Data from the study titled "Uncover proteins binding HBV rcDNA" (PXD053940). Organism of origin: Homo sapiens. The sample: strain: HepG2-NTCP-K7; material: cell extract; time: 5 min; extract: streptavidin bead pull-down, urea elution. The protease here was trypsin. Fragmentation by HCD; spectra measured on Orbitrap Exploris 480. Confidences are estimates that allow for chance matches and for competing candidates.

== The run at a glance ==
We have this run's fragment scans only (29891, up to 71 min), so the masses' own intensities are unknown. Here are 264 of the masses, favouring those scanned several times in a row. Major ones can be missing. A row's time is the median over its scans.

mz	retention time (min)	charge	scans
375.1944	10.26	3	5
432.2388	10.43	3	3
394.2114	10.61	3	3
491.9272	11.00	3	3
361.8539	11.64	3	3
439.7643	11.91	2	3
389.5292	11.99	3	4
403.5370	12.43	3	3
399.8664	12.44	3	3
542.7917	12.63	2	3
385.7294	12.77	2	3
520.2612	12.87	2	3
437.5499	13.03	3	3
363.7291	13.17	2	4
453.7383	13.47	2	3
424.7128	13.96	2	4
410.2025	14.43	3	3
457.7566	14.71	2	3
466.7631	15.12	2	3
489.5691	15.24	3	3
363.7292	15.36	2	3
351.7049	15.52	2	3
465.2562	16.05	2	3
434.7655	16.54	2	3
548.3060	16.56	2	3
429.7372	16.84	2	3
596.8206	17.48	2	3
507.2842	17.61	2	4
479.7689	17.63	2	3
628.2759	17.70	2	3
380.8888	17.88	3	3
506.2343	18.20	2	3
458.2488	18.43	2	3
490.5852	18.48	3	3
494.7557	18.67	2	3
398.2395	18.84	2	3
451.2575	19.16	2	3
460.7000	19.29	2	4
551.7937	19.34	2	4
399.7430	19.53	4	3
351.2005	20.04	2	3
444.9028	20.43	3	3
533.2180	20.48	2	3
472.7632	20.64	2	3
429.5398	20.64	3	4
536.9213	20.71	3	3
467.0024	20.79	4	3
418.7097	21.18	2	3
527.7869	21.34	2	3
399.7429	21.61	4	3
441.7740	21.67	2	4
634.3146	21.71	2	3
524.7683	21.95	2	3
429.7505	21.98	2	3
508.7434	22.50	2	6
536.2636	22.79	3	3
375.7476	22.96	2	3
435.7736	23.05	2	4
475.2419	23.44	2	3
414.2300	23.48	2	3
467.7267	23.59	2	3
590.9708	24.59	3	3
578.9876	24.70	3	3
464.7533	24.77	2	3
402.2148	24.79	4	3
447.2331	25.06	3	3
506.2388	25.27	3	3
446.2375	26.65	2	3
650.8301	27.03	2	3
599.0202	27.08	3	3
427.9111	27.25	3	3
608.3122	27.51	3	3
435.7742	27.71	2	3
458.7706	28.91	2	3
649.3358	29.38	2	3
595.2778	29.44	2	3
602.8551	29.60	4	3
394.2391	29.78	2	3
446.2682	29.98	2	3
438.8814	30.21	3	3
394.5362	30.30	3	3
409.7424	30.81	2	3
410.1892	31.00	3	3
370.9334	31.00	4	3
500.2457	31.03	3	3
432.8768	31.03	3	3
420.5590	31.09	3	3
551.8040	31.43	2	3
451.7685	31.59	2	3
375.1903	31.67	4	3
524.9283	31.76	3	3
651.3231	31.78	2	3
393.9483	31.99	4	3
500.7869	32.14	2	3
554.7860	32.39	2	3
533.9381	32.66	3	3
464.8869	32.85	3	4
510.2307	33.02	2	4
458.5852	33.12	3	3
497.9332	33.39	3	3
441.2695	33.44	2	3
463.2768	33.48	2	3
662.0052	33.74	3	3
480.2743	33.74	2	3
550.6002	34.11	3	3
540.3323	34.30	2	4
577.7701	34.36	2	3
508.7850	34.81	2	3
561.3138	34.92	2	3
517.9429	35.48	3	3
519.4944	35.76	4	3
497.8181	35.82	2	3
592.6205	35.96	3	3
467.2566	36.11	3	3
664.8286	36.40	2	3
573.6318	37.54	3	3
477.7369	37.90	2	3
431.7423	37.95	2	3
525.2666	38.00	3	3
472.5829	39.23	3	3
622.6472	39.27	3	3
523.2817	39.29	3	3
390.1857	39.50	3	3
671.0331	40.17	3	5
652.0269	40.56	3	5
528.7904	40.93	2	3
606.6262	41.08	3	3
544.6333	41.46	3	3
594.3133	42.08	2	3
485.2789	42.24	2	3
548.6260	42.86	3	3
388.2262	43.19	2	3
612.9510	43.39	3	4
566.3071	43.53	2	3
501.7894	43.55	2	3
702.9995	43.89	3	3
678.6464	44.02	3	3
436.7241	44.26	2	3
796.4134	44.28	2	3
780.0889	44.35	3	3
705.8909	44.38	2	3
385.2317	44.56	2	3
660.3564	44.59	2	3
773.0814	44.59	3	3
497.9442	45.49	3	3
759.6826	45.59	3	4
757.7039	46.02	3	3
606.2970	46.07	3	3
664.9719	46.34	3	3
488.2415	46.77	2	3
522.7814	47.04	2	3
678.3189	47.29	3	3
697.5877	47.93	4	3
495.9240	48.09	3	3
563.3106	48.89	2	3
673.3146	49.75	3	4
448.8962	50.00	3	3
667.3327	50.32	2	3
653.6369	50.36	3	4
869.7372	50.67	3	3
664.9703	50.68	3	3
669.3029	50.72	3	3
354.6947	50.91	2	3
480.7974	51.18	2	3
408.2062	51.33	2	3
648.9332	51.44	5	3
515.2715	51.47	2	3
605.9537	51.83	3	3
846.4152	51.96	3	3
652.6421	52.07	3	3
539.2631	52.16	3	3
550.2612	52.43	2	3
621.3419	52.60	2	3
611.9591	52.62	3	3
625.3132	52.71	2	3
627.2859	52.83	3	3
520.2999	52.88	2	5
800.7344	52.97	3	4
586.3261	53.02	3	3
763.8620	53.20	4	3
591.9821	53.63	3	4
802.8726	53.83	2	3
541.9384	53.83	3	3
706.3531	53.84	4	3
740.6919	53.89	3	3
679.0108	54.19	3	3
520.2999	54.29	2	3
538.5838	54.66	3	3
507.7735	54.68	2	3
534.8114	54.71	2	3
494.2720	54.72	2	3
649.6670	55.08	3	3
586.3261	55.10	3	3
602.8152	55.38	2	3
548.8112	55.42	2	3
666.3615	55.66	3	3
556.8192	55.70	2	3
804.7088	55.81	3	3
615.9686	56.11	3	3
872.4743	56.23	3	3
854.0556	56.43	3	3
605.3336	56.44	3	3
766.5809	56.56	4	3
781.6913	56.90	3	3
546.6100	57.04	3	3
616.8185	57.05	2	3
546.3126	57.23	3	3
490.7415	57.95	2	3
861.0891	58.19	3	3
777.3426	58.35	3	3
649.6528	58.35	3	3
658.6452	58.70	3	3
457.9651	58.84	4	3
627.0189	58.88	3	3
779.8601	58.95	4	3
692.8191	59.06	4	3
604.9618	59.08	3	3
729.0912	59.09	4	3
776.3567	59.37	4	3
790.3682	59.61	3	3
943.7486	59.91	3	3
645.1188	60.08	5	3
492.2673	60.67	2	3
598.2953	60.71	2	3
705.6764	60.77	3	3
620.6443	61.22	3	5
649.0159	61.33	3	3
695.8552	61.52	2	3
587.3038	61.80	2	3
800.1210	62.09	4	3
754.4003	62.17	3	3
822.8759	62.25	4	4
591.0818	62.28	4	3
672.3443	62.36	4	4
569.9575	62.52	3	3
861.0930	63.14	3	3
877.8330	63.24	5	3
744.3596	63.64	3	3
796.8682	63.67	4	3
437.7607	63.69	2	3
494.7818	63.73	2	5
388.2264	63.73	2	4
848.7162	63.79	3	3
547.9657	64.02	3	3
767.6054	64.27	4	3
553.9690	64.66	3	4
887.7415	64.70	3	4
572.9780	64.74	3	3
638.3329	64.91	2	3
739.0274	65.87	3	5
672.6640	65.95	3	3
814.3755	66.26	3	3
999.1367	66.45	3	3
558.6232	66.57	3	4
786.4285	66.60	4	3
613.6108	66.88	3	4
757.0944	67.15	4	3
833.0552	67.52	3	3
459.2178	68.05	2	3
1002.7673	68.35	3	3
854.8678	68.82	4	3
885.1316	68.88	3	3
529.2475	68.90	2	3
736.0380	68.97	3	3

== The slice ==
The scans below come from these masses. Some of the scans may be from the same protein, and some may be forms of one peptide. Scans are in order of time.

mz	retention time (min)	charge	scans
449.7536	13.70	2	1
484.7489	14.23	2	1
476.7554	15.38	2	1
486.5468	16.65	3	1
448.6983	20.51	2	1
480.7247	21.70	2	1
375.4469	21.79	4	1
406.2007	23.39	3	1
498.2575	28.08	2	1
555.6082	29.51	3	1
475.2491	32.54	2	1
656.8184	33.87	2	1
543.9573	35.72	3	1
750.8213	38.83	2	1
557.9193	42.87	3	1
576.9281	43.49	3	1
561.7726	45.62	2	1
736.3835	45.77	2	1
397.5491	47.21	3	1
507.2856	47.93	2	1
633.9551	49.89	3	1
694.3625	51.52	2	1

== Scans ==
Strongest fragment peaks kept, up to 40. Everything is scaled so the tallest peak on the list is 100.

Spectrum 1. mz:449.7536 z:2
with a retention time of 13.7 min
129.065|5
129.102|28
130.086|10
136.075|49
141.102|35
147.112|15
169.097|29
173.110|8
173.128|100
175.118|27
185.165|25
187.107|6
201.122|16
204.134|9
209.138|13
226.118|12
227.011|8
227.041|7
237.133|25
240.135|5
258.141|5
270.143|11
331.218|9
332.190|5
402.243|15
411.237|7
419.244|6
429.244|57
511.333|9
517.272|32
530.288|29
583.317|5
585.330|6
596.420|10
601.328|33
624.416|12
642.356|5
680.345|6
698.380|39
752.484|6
Peptide call: SLPATPQGK (99%)
From: Chromatin assembly factor 1 subunit A (CHAF1A, Q13111)
Explained peaks: y1 +K at 147.11; y2 +G at 204.13; y3 +Q at 332.19; y4 +P at 429.24; y5 +T at 530.29; y6 +A at 601.33; y7 +P at 698.38; b2 +SL at 201.12; y1-H2O at 129.10; y1-NH3 at 130.09; y2-NH3 at 187.11; y6-H2O at 583.32; a2 at 173.13; internal PA-CO at 141.10; internal PA at 169.10; internal PQ at 226.12; internal PAT at 270.14

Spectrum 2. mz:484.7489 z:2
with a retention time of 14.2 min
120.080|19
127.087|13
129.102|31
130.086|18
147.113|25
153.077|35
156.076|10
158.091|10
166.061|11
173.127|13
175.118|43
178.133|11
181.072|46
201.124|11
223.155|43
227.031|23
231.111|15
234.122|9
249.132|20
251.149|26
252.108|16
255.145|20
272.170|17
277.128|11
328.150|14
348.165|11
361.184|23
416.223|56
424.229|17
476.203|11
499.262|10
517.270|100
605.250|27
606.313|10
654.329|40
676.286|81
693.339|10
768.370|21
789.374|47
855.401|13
Peptide call: LSNHTGSPR (99%)
From: Chromatin assembly factor 1 subunit A (CHAF1A, Q13111)
Explained peaks: y1 +R at 175.12; y2 +P at 272.17; y4 +GS at 416.22; y5 +T at 517.27; y6 +H at 654.33; y7 +N at 768.37; y8 +S at 855.40; b2 +LS at 201.12; y1-NH3 at 158.09; y2-NH3 at 255.15; y5-H2O at 499.26; a2 at 173.13

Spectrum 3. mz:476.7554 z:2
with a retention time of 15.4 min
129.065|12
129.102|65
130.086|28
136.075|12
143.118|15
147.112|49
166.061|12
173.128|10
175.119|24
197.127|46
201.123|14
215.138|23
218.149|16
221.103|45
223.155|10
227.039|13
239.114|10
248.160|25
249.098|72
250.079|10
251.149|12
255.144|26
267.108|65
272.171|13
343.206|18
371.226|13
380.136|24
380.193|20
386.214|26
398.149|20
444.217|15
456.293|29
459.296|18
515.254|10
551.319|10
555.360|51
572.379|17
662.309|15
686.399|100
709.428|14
Peptide call: EHMVLAPR (99%)
From: Chromatin assembly factor 1 subunit A (CHAF1A, Q13111)
Explained peaks: y1 +R at 175.12; y2 +P at 272.17; y3 +A at 343.21; y4 +L at 456.29; y5 +V at 555.36; y6 +M at 686.40; b2 +EH at 267.11; b3 +M at 398.15; y2-NH3 at 255.14; b2-H2O at 249.10; b3-H2O at 380.14; a2 at 239.11

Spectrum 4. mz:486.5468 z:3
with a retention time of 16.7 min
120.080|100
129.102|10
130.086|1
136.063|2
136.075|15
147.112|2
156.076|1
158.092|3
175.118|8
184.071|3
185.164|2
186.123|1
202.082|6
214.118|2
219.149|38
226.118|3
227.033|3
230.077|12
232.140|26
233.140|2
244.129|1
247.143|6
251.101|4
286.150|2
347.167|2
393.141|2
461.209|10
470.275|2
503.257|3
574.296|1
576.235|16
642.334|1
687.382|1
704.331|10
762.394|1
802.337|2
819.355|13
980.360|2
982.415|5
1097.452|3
Peptide call: FVNDYDKDNDGR (99%)
From: Reticulocalbin-2 (RCN2, Q14257)
Explained peaks: y1 +R at 175.12; y2 +G at 232.14; y3 +D at 347.17; y4 +N at 461.21; y5 +D at 576.24; y6 +K at 704.33; y7 +D at 819.36; y8 +Y at 982.42; y9 +D at 1097.45; b2 +FV at 247.14; y1-NH3 at 158.09; y7-NH3 at 802.34; a2 at 219.15; internal VN-CO at 186.12; internal ND-CO at 202.08; internal VN at 214.12; internal ND at 230.08; internal DK at 244.13; internal NDY at 393.14; immonium F at 120.08; immonium Y at 136.08

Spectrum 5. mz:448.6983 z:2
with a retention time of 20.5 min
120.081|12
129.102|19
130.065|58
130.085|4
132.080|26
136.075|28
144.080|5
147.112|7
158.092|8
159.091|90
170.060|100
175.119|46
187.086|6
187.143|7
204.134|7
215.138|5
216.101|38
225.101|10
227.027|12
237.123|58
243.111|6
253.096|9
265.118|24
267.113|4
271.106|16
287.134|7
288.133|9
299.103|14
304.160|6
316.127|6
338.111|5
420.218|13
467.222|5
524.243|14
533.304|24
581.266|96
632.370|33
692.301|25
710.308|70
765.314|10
Peptide call: WEGGYER (99%)
From: General transcription factor IIH subunit 2-like protein (GTF2H2C, Q6P1K8) (or a close relative)
Explained peaks: y1 +R at 175.12; y2 +E at 304.16; y3 +Y at 467.22; y4 +G at 524.24; y5 +G at 581.27; y6 +E at 710.31; b2 +WE at 316.13; y1-NH3 at 158.09; y2-NH3 at 287.13; y6-H2O at 692.30; a2 at 288.13; immonium Y at 136.08; immonium W at 159.09

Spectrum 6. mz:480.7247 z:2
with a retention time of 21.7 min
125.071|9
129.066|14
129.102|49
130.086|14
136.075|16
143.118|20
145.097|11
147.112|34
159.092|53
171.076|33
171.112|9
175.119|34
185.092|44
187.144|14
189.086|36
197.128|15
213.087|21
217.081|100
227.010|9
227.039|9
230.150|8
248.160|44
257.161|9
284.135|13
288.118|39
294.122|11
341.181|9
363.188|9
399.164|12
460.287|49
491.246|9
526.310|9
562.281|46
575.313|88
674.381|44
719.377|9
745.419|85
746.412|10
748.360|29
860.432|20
Peptide call: DPWAQDTK (99%)
From: Chromatin assembly factor 1 subunit A (CHAF1A, Q13111)
Explained peaks: y1 +K at 147.11; y2 +T at 248.16; y3 +D at 363.19; y4 +Q at 491.25; y5 +A at 562.28; y6 +W at 748.36; b2 +DP at 213.09; b3 +W at 399.16; y1-H2O at 129.10; y1-NH3 at 130.09; y2-H2O at 230.15; a2 at 185.09; immonium W at 159.09
Probable co-eluting peptide: TDAVDSVVR, charge 2, m/z 481.25; its peaks: y1 at 175.12; b2 at 217.08; b3 at 288.12; y4 at 460.29; y5 at 575.31; y6 at 674.38; y7 at 745.42

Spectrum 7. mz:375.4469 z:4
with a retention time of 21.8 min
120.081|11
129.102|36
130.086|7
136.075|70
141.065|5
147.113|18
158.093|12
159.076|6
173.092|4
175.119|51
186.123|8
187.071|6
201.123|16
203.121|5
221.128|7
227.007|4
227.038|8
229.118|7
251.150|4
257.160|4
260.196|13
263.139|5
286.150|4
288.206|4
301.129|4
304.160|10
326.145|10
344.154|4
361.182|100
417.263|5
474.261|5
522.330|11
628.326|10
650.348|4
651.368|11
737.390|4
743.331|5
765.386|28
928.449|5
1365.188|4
Peptide call: GKAEELHYPLGER (99%)
From: Reticulocalbin-2 (RCN2, Q14257)
Explained peaks: y1 +R at 175.12; y2 +E at 304.16; y3 +G at 361.18; y4 +L at 474.26; b2 +GK at 186.12; b3 +A at 257.16; b6 +EEL at 628.33; b7 +H at 765.39; b8 +Y at 928.45; y1-NH3 at 158.09; y2-H2O at 286.15; y3-NH3 at 344.15; b3-H2O 2+ at 120.08; a7 at 737.39; internal GE-CO at 159.08; internal GE at 187.07; internal LH at 251.15; internal HY at 301.13; immonium Y at 136.08

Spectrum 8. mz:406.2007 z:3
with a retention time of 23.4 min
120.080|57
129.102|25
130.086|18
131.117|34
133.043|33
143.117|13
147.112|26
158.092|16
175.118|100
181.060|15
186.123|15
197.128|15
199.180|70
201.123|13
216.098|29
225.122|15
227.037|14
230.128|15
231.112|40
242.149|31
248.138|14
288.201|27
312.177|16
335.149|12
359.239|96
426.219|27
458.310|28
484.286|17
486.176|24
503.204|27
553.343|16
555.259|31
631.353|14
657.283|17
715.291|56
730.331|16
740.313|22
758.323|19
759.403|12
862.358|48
Peptide call: LLQFC(cam)ENHR (98%)
From: Chromatin assembly factor 1 subunit A (CHAF1A, Q13111)
Explained peaks: y1 +R at 175.12; y2 +H at 312.18; y3 +N at 426.22; y4 +E at 555.26; y5 +C(cam) at 715.29; y6 +F at 862.36; y1-NH3 at 158.09; b4-H2O at 484.29; a2 at 199.18; immonium F at 120.08; immonium C(cam) at 133.04

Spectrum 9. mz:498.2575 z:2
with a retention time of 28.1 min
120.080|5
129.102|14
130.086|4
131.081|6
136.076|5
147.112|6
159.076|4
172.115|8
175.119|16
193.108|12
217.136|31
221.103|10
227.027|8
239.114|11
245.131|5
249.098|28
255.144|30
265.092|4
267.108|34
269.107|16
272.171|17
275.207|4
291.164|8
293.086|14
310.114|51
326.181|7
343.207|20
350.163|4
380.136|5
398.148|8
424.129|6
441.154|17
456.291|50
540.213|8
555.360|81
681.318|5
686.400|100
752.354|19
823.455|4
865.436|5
Compared with scan 3, the neutral mass is about 43.00 Da heavier. The peaks in common include that scan's y1, y2, y3, y4, y5 and y6. Shifted by that mass: scan 3's b2 to 310.11, b3 to 441.15.
Peptide call: (carb)-EHMVLAPR (90%)
From: Chromatin assembly factor 1 subunit A (CHAF1A, Q13111)
Explained peaks: y1 +R at 175.12; y2 +P at 272.17; y3 +A at 343.21; y4 +L at 456.29; y5 +V at 555.36; y6 +M at 686.40; y7 +H at 823.46; b2 +(carb)-EH at 310.11; b3 +M at 441.15; y2-NH3 at 255.14; y3-NH3 at 326.18; internal HM at 269.11

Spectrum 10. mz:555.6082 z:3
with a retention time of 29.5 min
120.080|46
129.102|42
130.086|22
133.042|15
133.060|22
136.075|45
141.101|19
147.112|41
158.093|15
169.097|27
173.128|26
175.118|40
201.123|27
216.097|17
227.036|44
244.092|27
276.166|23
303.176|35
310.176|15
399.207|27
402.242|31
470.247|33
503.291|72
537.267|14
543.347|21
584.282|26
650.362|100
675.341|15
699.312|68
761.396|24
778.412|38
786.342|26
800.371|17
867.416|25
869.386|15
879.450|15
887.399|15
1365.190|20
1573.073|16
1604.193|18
Peptide call: (cam)-GRGAANDSTQFTVAGR (65%)
From: Supervillin (SVIL, O95425), if the peptide is right
Explained peaks: y1 +R at 175.12; y3 +AG at 303.18; y4 +V at 402.24; y5 +T at 503.29; y6 +F at 650.36; y7 +Q at 778.41; y8 +T at 879.45; b4 at 399.21; b5 +A at 470.25; b6 +N at 584.28; b7 +D at 699.31; b8 +S at 786.34; b9 +T at 887.40; y1-NH3 at 158.09; y7-NH3 at 761.40; b9-H2O at 869.39; internal TV-CO at 173.13; internal TV at 201.12; immonium F at 120.08

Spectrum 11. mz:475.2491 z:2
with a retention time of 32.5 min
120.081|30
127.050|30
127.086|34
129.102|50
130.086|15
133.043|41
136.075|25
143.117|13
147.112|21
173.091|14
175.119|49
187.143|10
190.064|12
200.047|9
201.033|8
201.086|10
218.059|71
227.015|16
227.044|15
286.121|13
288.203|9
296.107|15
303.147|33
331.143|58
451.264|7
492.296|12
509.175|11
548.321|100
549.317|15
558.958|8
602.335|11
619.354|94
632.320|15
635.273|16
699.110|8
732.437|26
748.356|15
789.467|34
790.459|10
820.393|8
Peptide call: C(cam)GIAPYIR (99%)
From: U1 small nuclear ribonucleoprotein 70 kDa (SNRNP70, P08621)
Explained peaks: y1 +R at 175.12; y2 +I at 288.20; y3 +Y at 451.26; y4 +P at 548.32; y5 +A at 619.35; y6 +I at 732.44; y7 +G at 789.47; b2 +C(cam)G at 218.06; b3 +I at 331.14; y5-NH3 at 602.34; b2-H2O at 200.05; a1 at 133.04; a2 at 190.06; a3 at 303.15; immonium Y at 136.08

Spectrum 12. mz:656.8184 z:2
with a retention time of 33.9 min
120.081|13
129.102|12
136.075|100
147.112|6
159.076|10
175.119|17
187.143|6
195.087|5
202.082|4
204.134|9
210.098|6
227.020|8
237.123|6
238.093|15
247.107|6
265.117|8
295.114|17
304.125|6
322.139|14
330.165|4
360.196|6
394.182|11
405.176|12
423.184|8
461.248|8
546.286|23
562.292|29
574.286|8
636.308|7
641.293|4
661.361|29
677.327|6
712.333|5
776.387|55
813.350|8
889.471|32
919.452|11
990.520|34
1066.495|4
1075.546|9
Peptide call: (carb)-GHGVLEMPSGTGK (85%)
From: General transcription and DNA repair factor IIH helicase subunit XPD (ERCC2, P18074)
Explained peaks: y1 +K at 147.11; y2 +G at 204.13; y6 at 546.29; y7 +M at 677.33; y9 +LE at 919.45; y11 +GV at 1075.55; b2 +(carb)-GH at 238.09; b3 +G at 295.11; b4 +V at 394.18; b6 +LE at 636.31; y1-H2O at 129.10; y7-H2O 2+ at 330.17; a2 at 210.10

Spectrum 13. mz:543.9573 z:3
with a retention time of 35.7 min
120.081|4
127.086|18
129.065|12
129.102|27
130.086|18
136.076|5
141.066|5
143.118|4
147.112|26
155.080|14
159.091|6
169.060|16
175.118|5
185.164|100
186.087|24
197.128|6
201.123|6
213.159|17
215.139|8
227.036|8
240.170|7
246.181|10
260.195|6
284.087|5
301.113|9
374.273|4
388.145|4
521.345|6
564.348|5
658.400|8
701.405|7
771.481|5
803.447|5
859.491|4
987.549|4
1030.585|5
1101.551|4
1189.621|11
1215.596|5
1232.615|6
Peptide call: no peptide assigned

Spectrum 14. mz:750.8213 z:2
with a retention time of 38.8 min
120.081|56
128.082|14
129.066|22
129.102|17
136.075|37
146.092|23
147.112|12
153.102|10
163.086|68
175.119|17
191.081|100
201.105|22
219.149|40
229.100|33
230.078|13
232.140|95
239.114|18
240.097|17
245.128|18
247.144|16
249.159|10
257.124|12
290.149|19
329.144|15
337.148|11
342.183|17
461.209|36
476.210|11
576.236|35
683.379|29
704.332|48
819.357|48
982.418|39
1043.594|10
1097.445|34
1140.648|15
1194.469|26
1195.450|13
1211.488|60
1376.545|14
Against scan 4, this peptide measures about 43.01 Da heavier. Shared peaks include that scan's y1, y2, y4, y5, y6, y7, y8 and y9. Moved by the same mass: scan 4's b2 to 290.15.
Peptide call: (carb)-FVNDYDKDNDGR (90%)
From: Reticulocalbin-2 (RCN2, Q14257)
Explained peaks: y1 +R at 175.12; y2 +G at 232.14; y4 +ND at 461.21; y5 +D at 576.24; y6 +K at 704.33; y7 +D at 819.36; y8 +Y at 982.42; y9 +D at 1097.45; y10 +N at 1211.49; b1 +(carb)-F at 191.08; b2 +V at 290.15; y10-NH3 at 1194.47; a1 at 163.09; internal ND at 230.08; internal VND at 329.14; immonium F at 120.08; immonium Y at 136.08

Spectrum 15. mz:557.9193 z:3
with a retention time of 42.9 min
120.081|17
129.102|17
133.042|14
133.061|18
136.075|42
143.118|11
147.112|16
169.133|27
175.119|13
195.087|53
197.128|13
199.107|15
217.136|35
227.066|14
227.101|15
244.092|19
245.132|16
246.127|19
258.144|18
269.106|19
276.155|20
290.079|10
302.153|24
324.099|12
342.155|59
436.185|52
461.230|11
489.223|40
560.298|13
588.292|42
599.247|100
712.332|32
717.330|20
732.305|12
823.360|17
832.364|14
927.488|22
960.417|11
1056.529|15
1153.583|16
Peptide call: GHFFVEDQIYC(cam)EK (99%)
From: PDZ and LIM domain protein 1 (PDLIM1, O00151)
Explained peaks: y1 +K at 147.11; y2 +E at 276.16; y3 +C(cam) at 436.19; y4 +Y at 599.25; y5 +I at 712.33; b2 +GH at 195.09; b3 +F at 342.16; b4 +F at 489.22; b5 +V at 588.29; b6 +E at 717.33; b7 +D at 832.36; b8 +Q at 960.42; y1-H2O at 129.10; y2-H2O at 258.14; y6-NH3 at 823.36; a4 at 461.23; a5 at 560.30; internal DQ at 244.09; internal C(cam)E at 290.08; internal YC(cam) at 324.10; immonium F at 120.08; immonium C(cam) at 133.04; immonium Y at 136.08

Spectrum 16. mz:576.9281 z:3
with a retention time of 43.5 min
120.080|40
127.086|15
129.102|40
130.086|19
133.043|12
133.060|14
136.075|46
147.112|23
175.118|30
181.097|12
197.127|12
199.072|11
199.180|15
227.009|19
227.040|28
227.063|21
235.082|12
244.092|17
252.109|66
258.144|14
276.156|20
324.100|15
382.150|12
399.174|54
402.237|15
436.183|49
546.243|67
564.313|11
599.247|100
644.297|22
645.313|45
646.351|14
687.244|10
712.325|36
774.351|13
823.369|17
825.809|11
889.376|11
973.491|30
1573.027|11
Relative to scan 15, the neutral mass is about 57.03 Da heavier. The peaks in common include that scan's y1, y2, y3, y4 and y5. Shifted by that mass: scan 15's b2 to 252.11, b3 to 399.17, b4 to 546.24, b5 to 645.31, b6 to 774.35.
Peptide call: (cam)-GHFFVEDQIYC(cam)EK (70%) or GH(cam)FFVEDQIYC(cam)EK (5%)
Too few site-determining ions to place the modification firmly.
From: PDZ and LIM domain protein 1 (PDLIM1, O00151), if the peptide is right
Explained peaks (top candidate): y1 +K at 147.11; y2 +E at 276.16; y3 +C(cam) at 436.18; y4 +Y at 599.25; y5 +I at 712.33; b2 +(cam)-GH at 252.11; b3 +F at 399.17; b4 +F at 546.24; b5 +V at 645.31; b6 +E at 774.35; b7 +D at 889.38; y1-H2O at 129.10; y1-NH3 at 130.09; y2-H2O at 258.14; y6-NH3 at 823.37; internal DQ at 244.09; internal YC(cam) at 324.10; immonium F at 120.08; immonium C(cam) at 133.04; immonium Y at 136.08

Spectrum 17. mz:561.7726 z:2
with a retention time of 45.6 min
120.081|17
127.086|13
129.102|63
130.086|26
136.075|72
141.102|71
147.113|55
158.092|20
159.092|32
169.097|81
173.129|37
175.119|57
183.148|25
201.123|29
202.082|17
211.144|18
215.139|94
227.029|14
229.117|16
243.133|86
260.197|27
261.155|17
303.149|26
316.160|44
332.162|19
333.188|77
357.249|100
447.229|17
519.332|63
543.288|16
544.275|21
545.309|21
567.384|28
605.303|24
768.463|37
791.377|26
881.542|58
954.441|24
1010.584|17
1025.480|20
Peptide call: PAYWGTWNK (99%)
From: Chromatin assembly factor 1 subunit A (CHAF1A, Q13111)
Explained peaks: y1 +K at 147.11; y2 +N at 261.16; y3 +W at 447.23; y5 +GT at 605.30; y6 +W at 791.38; y7 +Y at 954.44; y8 +A at 1025.48; b2 +PA at 169.10; b3 +Y at 332.16; y1-H2O at 129.10; y1-NH3 at 130.09; a2 at 141.10; immonium Y at 136.08; immonium W at 159.09

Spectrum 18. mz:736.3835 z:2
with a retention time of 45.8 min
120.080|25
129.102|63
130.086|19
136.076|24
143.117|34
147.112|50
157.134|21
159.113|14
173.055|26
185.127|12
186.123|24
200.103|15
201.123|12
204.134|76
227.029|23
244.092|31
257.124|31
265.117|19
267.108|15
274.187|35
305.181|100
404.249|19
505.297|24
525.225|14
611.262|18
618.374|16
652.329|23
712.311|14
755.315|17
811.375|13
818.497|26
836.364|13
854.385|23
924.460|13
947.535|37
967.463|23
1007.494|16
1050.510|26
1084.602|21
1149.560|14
Peptide call: (carb)-VGGMHETVLTVTGK (85%)
From: Supervillin (SVIL, O95425)
Explained peaks: y1 +K at 147.11; y2 +G at 204.13; y3 +T at 305.18; y4 +V at 404.25; y5 +T at 505.30; y6 +L at 618.37; y8 +TV at 818.50; y9 +E at 947.54; y10 +H at 1084.60; b2 +(carb)-VG at 200.10; b3 +G at 257.12; b5 +MH at 525.23; b7 +ET at 755.32; b8 +V at 854.39; b9 +L at 967.46; y1-H2O at 129.10; y1-NH3 at 130.09; y2-H2O at 186.12; b8-H2O at 836.36; b10-H2O at 1050.51; b11-H2O at 1149.56; internal TV at 201.12; internal HE at 267.11

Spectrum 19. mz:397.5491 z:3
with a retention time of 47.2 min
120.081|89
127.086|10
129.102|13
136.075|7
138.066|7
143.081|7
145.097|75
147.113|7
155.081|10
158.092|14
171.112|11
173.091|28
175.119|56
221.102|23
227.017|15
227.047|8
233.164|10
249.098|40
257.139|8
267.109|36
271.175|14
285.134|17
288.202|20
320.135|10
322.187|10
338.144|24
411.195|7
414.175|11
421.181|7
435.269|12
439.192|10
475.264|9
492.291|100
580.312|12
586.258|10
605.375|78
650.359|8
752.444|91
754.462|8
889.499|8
Peptide call: TAEHFLGFLR (99%)
From: General transcription and DNA repair factor IIH helicase subunit XPD (ERCC2, P18074)
Explained peaks: y1 +R at 175.12; y2 +L at 288.20; y3 +F at 435.27; y4 +G at 492.29; y5 +L at 605.38; y6 +F at 752.44; y7 +H at 889.50; b2 +TA at 173.09; b4 +EH at 439.19; b5 +F at 586.26; y1-NH3 at 158.09; y2-NH3 at 271.18; y4-NH3 at 475.26; b2-H2O at 155.08; b4-H2O at 421.18; a2 at 145.10; a4 at 411.20; internal LG at 171.11; internal EH-H2O at 249.10; internal HF-CO at 257.14; internal EH at 267.11; internal HF at 285.13; internal AEH-H2O at 320.14; internal AEH at 338.14; internal EHF at 414.18; immonium F at 120.08

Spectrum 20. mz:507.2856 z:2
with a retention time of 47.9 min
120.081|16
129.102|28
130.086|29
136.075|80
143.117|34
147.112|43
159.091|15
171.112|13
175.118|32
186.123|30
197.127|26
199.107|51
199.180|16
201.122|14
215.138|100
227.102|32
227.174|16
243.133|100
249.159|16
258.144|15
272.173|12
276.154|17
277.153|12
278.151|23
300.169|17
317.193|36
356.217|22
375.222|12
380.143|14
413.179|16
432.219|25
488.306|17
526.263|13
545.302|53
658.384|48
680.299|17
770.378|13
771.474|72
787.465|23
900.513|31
Peptide call: PEWILVEK (99%)
From: Reticulocalbin-2 (RCN2, Q14257)
Explained peaks: y1 +K at 147.11; y2 +E at 276.15; y3 +V at 375.22; y4 +L at 488.31; y6 +WI at 787.47; b2 +PE at 227.10; b3 +W at 413.18; b4 +I at 526.26; y1-H2O at 129.10; y1-NH3 at 130.09; y2-H2O at 258.14; a2 at 199.11; immonium W at 159.09

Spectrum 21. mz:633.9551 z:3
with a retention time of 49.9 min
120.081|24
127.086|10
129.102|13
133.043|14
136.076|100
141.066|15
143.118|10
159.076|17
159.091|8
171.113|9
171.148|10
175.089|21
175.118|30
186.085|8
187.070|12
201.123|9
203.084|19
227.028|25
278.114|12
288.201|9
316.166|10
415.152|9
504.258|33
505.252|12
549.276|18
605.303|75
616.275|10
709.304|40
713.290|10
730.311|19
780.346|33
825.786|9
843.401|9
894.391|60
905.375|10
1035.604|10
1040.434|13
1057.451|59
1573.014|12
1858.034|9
Peptide call: MALDGQNIYNAC(cam)C(cam)TLR (99%)
From: Polypyrimidine tract-binding protein 3 (PTBP3, O95758)
Explained peaks: y1 +R at 175.12; y2 +L at 288.20; y4 +C(cam)T at 549.28; y5 +C(cam) at 709.30; y6 +A at 780.35; y7 +N at 894.39; y8 +Y at 1057.45; b2 +MA at 203.08; b3 +L at 316.17; b6 +DGQ at 616.28; b7 +N at 730.31; b8 +I at 843.40; y8-NH3 at 1040.43; b7-NH3 at 713.29; a2 at 175.09; internal GQ at 186.09; internal YN at 278.11; immonium C(cam) at 133.04; immonium Y at 136.08

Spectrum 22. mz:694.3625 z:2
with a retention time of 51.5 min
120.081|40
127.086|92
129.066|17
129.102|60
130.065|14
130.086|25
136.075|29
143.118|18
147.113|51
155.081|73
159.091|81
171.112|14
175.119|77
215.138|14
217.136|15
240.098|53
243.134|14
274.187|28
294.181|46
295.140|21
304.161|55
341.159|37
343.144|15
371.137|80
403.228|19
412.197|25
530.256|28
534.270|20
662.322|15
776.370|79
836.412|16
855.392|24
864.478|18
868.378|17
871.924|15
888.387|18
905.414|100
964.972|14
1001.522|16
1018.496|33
Peptide call: (carb)-LTEHNETILFK (25%)
From: Supervillin (SVIL, O95425), if the peptide is right
Explained peaks: y1 +K at 147.11; y2 +F at 294.18; y7 at 864.48; b7 at 868.38; y1-NH3 at 130.09; a1 at 129.10; immonium F at 120.08

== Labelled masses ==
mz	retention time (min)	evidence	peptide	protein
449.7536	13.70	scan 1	SLPATPQGK	CHAF1A
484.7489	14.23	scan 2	LSNHTGSPR	CHAF1A
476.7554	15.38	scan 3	EHMVLAPR	CHAF1A
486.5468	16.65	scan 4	FVNDYDKDNDGR	RCN2
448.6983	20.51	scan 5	WEGGYER	GTF2H2C (or a close relative)
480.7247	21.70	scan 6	DPWAQDTK	CHAF1A
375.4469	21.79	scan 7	GKAEELHYPLGER	RCN2
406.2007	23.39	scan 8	LLQFC(cam)ENHR	CHAF1A
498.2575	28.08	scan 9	(carb)-EHMVLAPR	CHAF1A
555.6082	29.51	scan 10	(cam)-GRGAANDSTQFTVAGR (uncertain)	SVIL, if the peptide is right
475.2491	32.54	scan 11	C(cam)GIAPYIR	SNRNP70
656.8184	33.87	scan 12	(carb)-GHGVLEMPSGTGK	ERCC2
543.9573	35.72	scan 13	not assigned	-
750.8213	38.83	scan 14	(carb)-FVNDYDKDNDGR	RCN2
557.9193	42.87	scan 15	GHFFVEDQIYC(cam)EK	PDLIM1
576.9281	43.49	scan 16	(cam)-GHFFVEDQIYC(cam)EK (uncertain)	PDLIM1, if the peptide is right
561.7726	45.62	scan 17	PAYWGTWNK	CHAF1A
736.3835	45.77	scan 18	(carb)-VGGMHETVLTVTGK	SVIL
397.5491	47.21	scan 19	TAEHFLGFLR	ERCC2
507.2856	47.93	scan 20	PEWILVEK	RCN2
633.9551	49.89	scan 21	MALDGQNIYNAC(cam)C(cam)TLR	PTBP3
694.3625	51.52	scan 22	(carb)-LTEHNETILFK (only a guess)	SVIL, if the peptide is right

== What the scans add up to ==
- Scans 1, 2, 3, 6, 8, 9 and 17: 6 peptides of Chromatin assembly factor 1 subunit A (CHAF1A, Q13111). These scans cover residues 255-263, 475-482, 559-576, 585-592 and 766-774 of its 956 residues.
- Scans 4, 7, 14 and 20: 3 peptides of Reticulocalbin-2 (RCN2, Q14257). These scans cover residues 23-35, 225-232 and 235-246 of its 317 residues.
- Scans 12 and 19: 2 peptides of General transcription and DNA repair factor IIH helicase subunit XPD (ERCC2, P18074). These scans cover residues 36-48 and 325-334 of its 760 residues.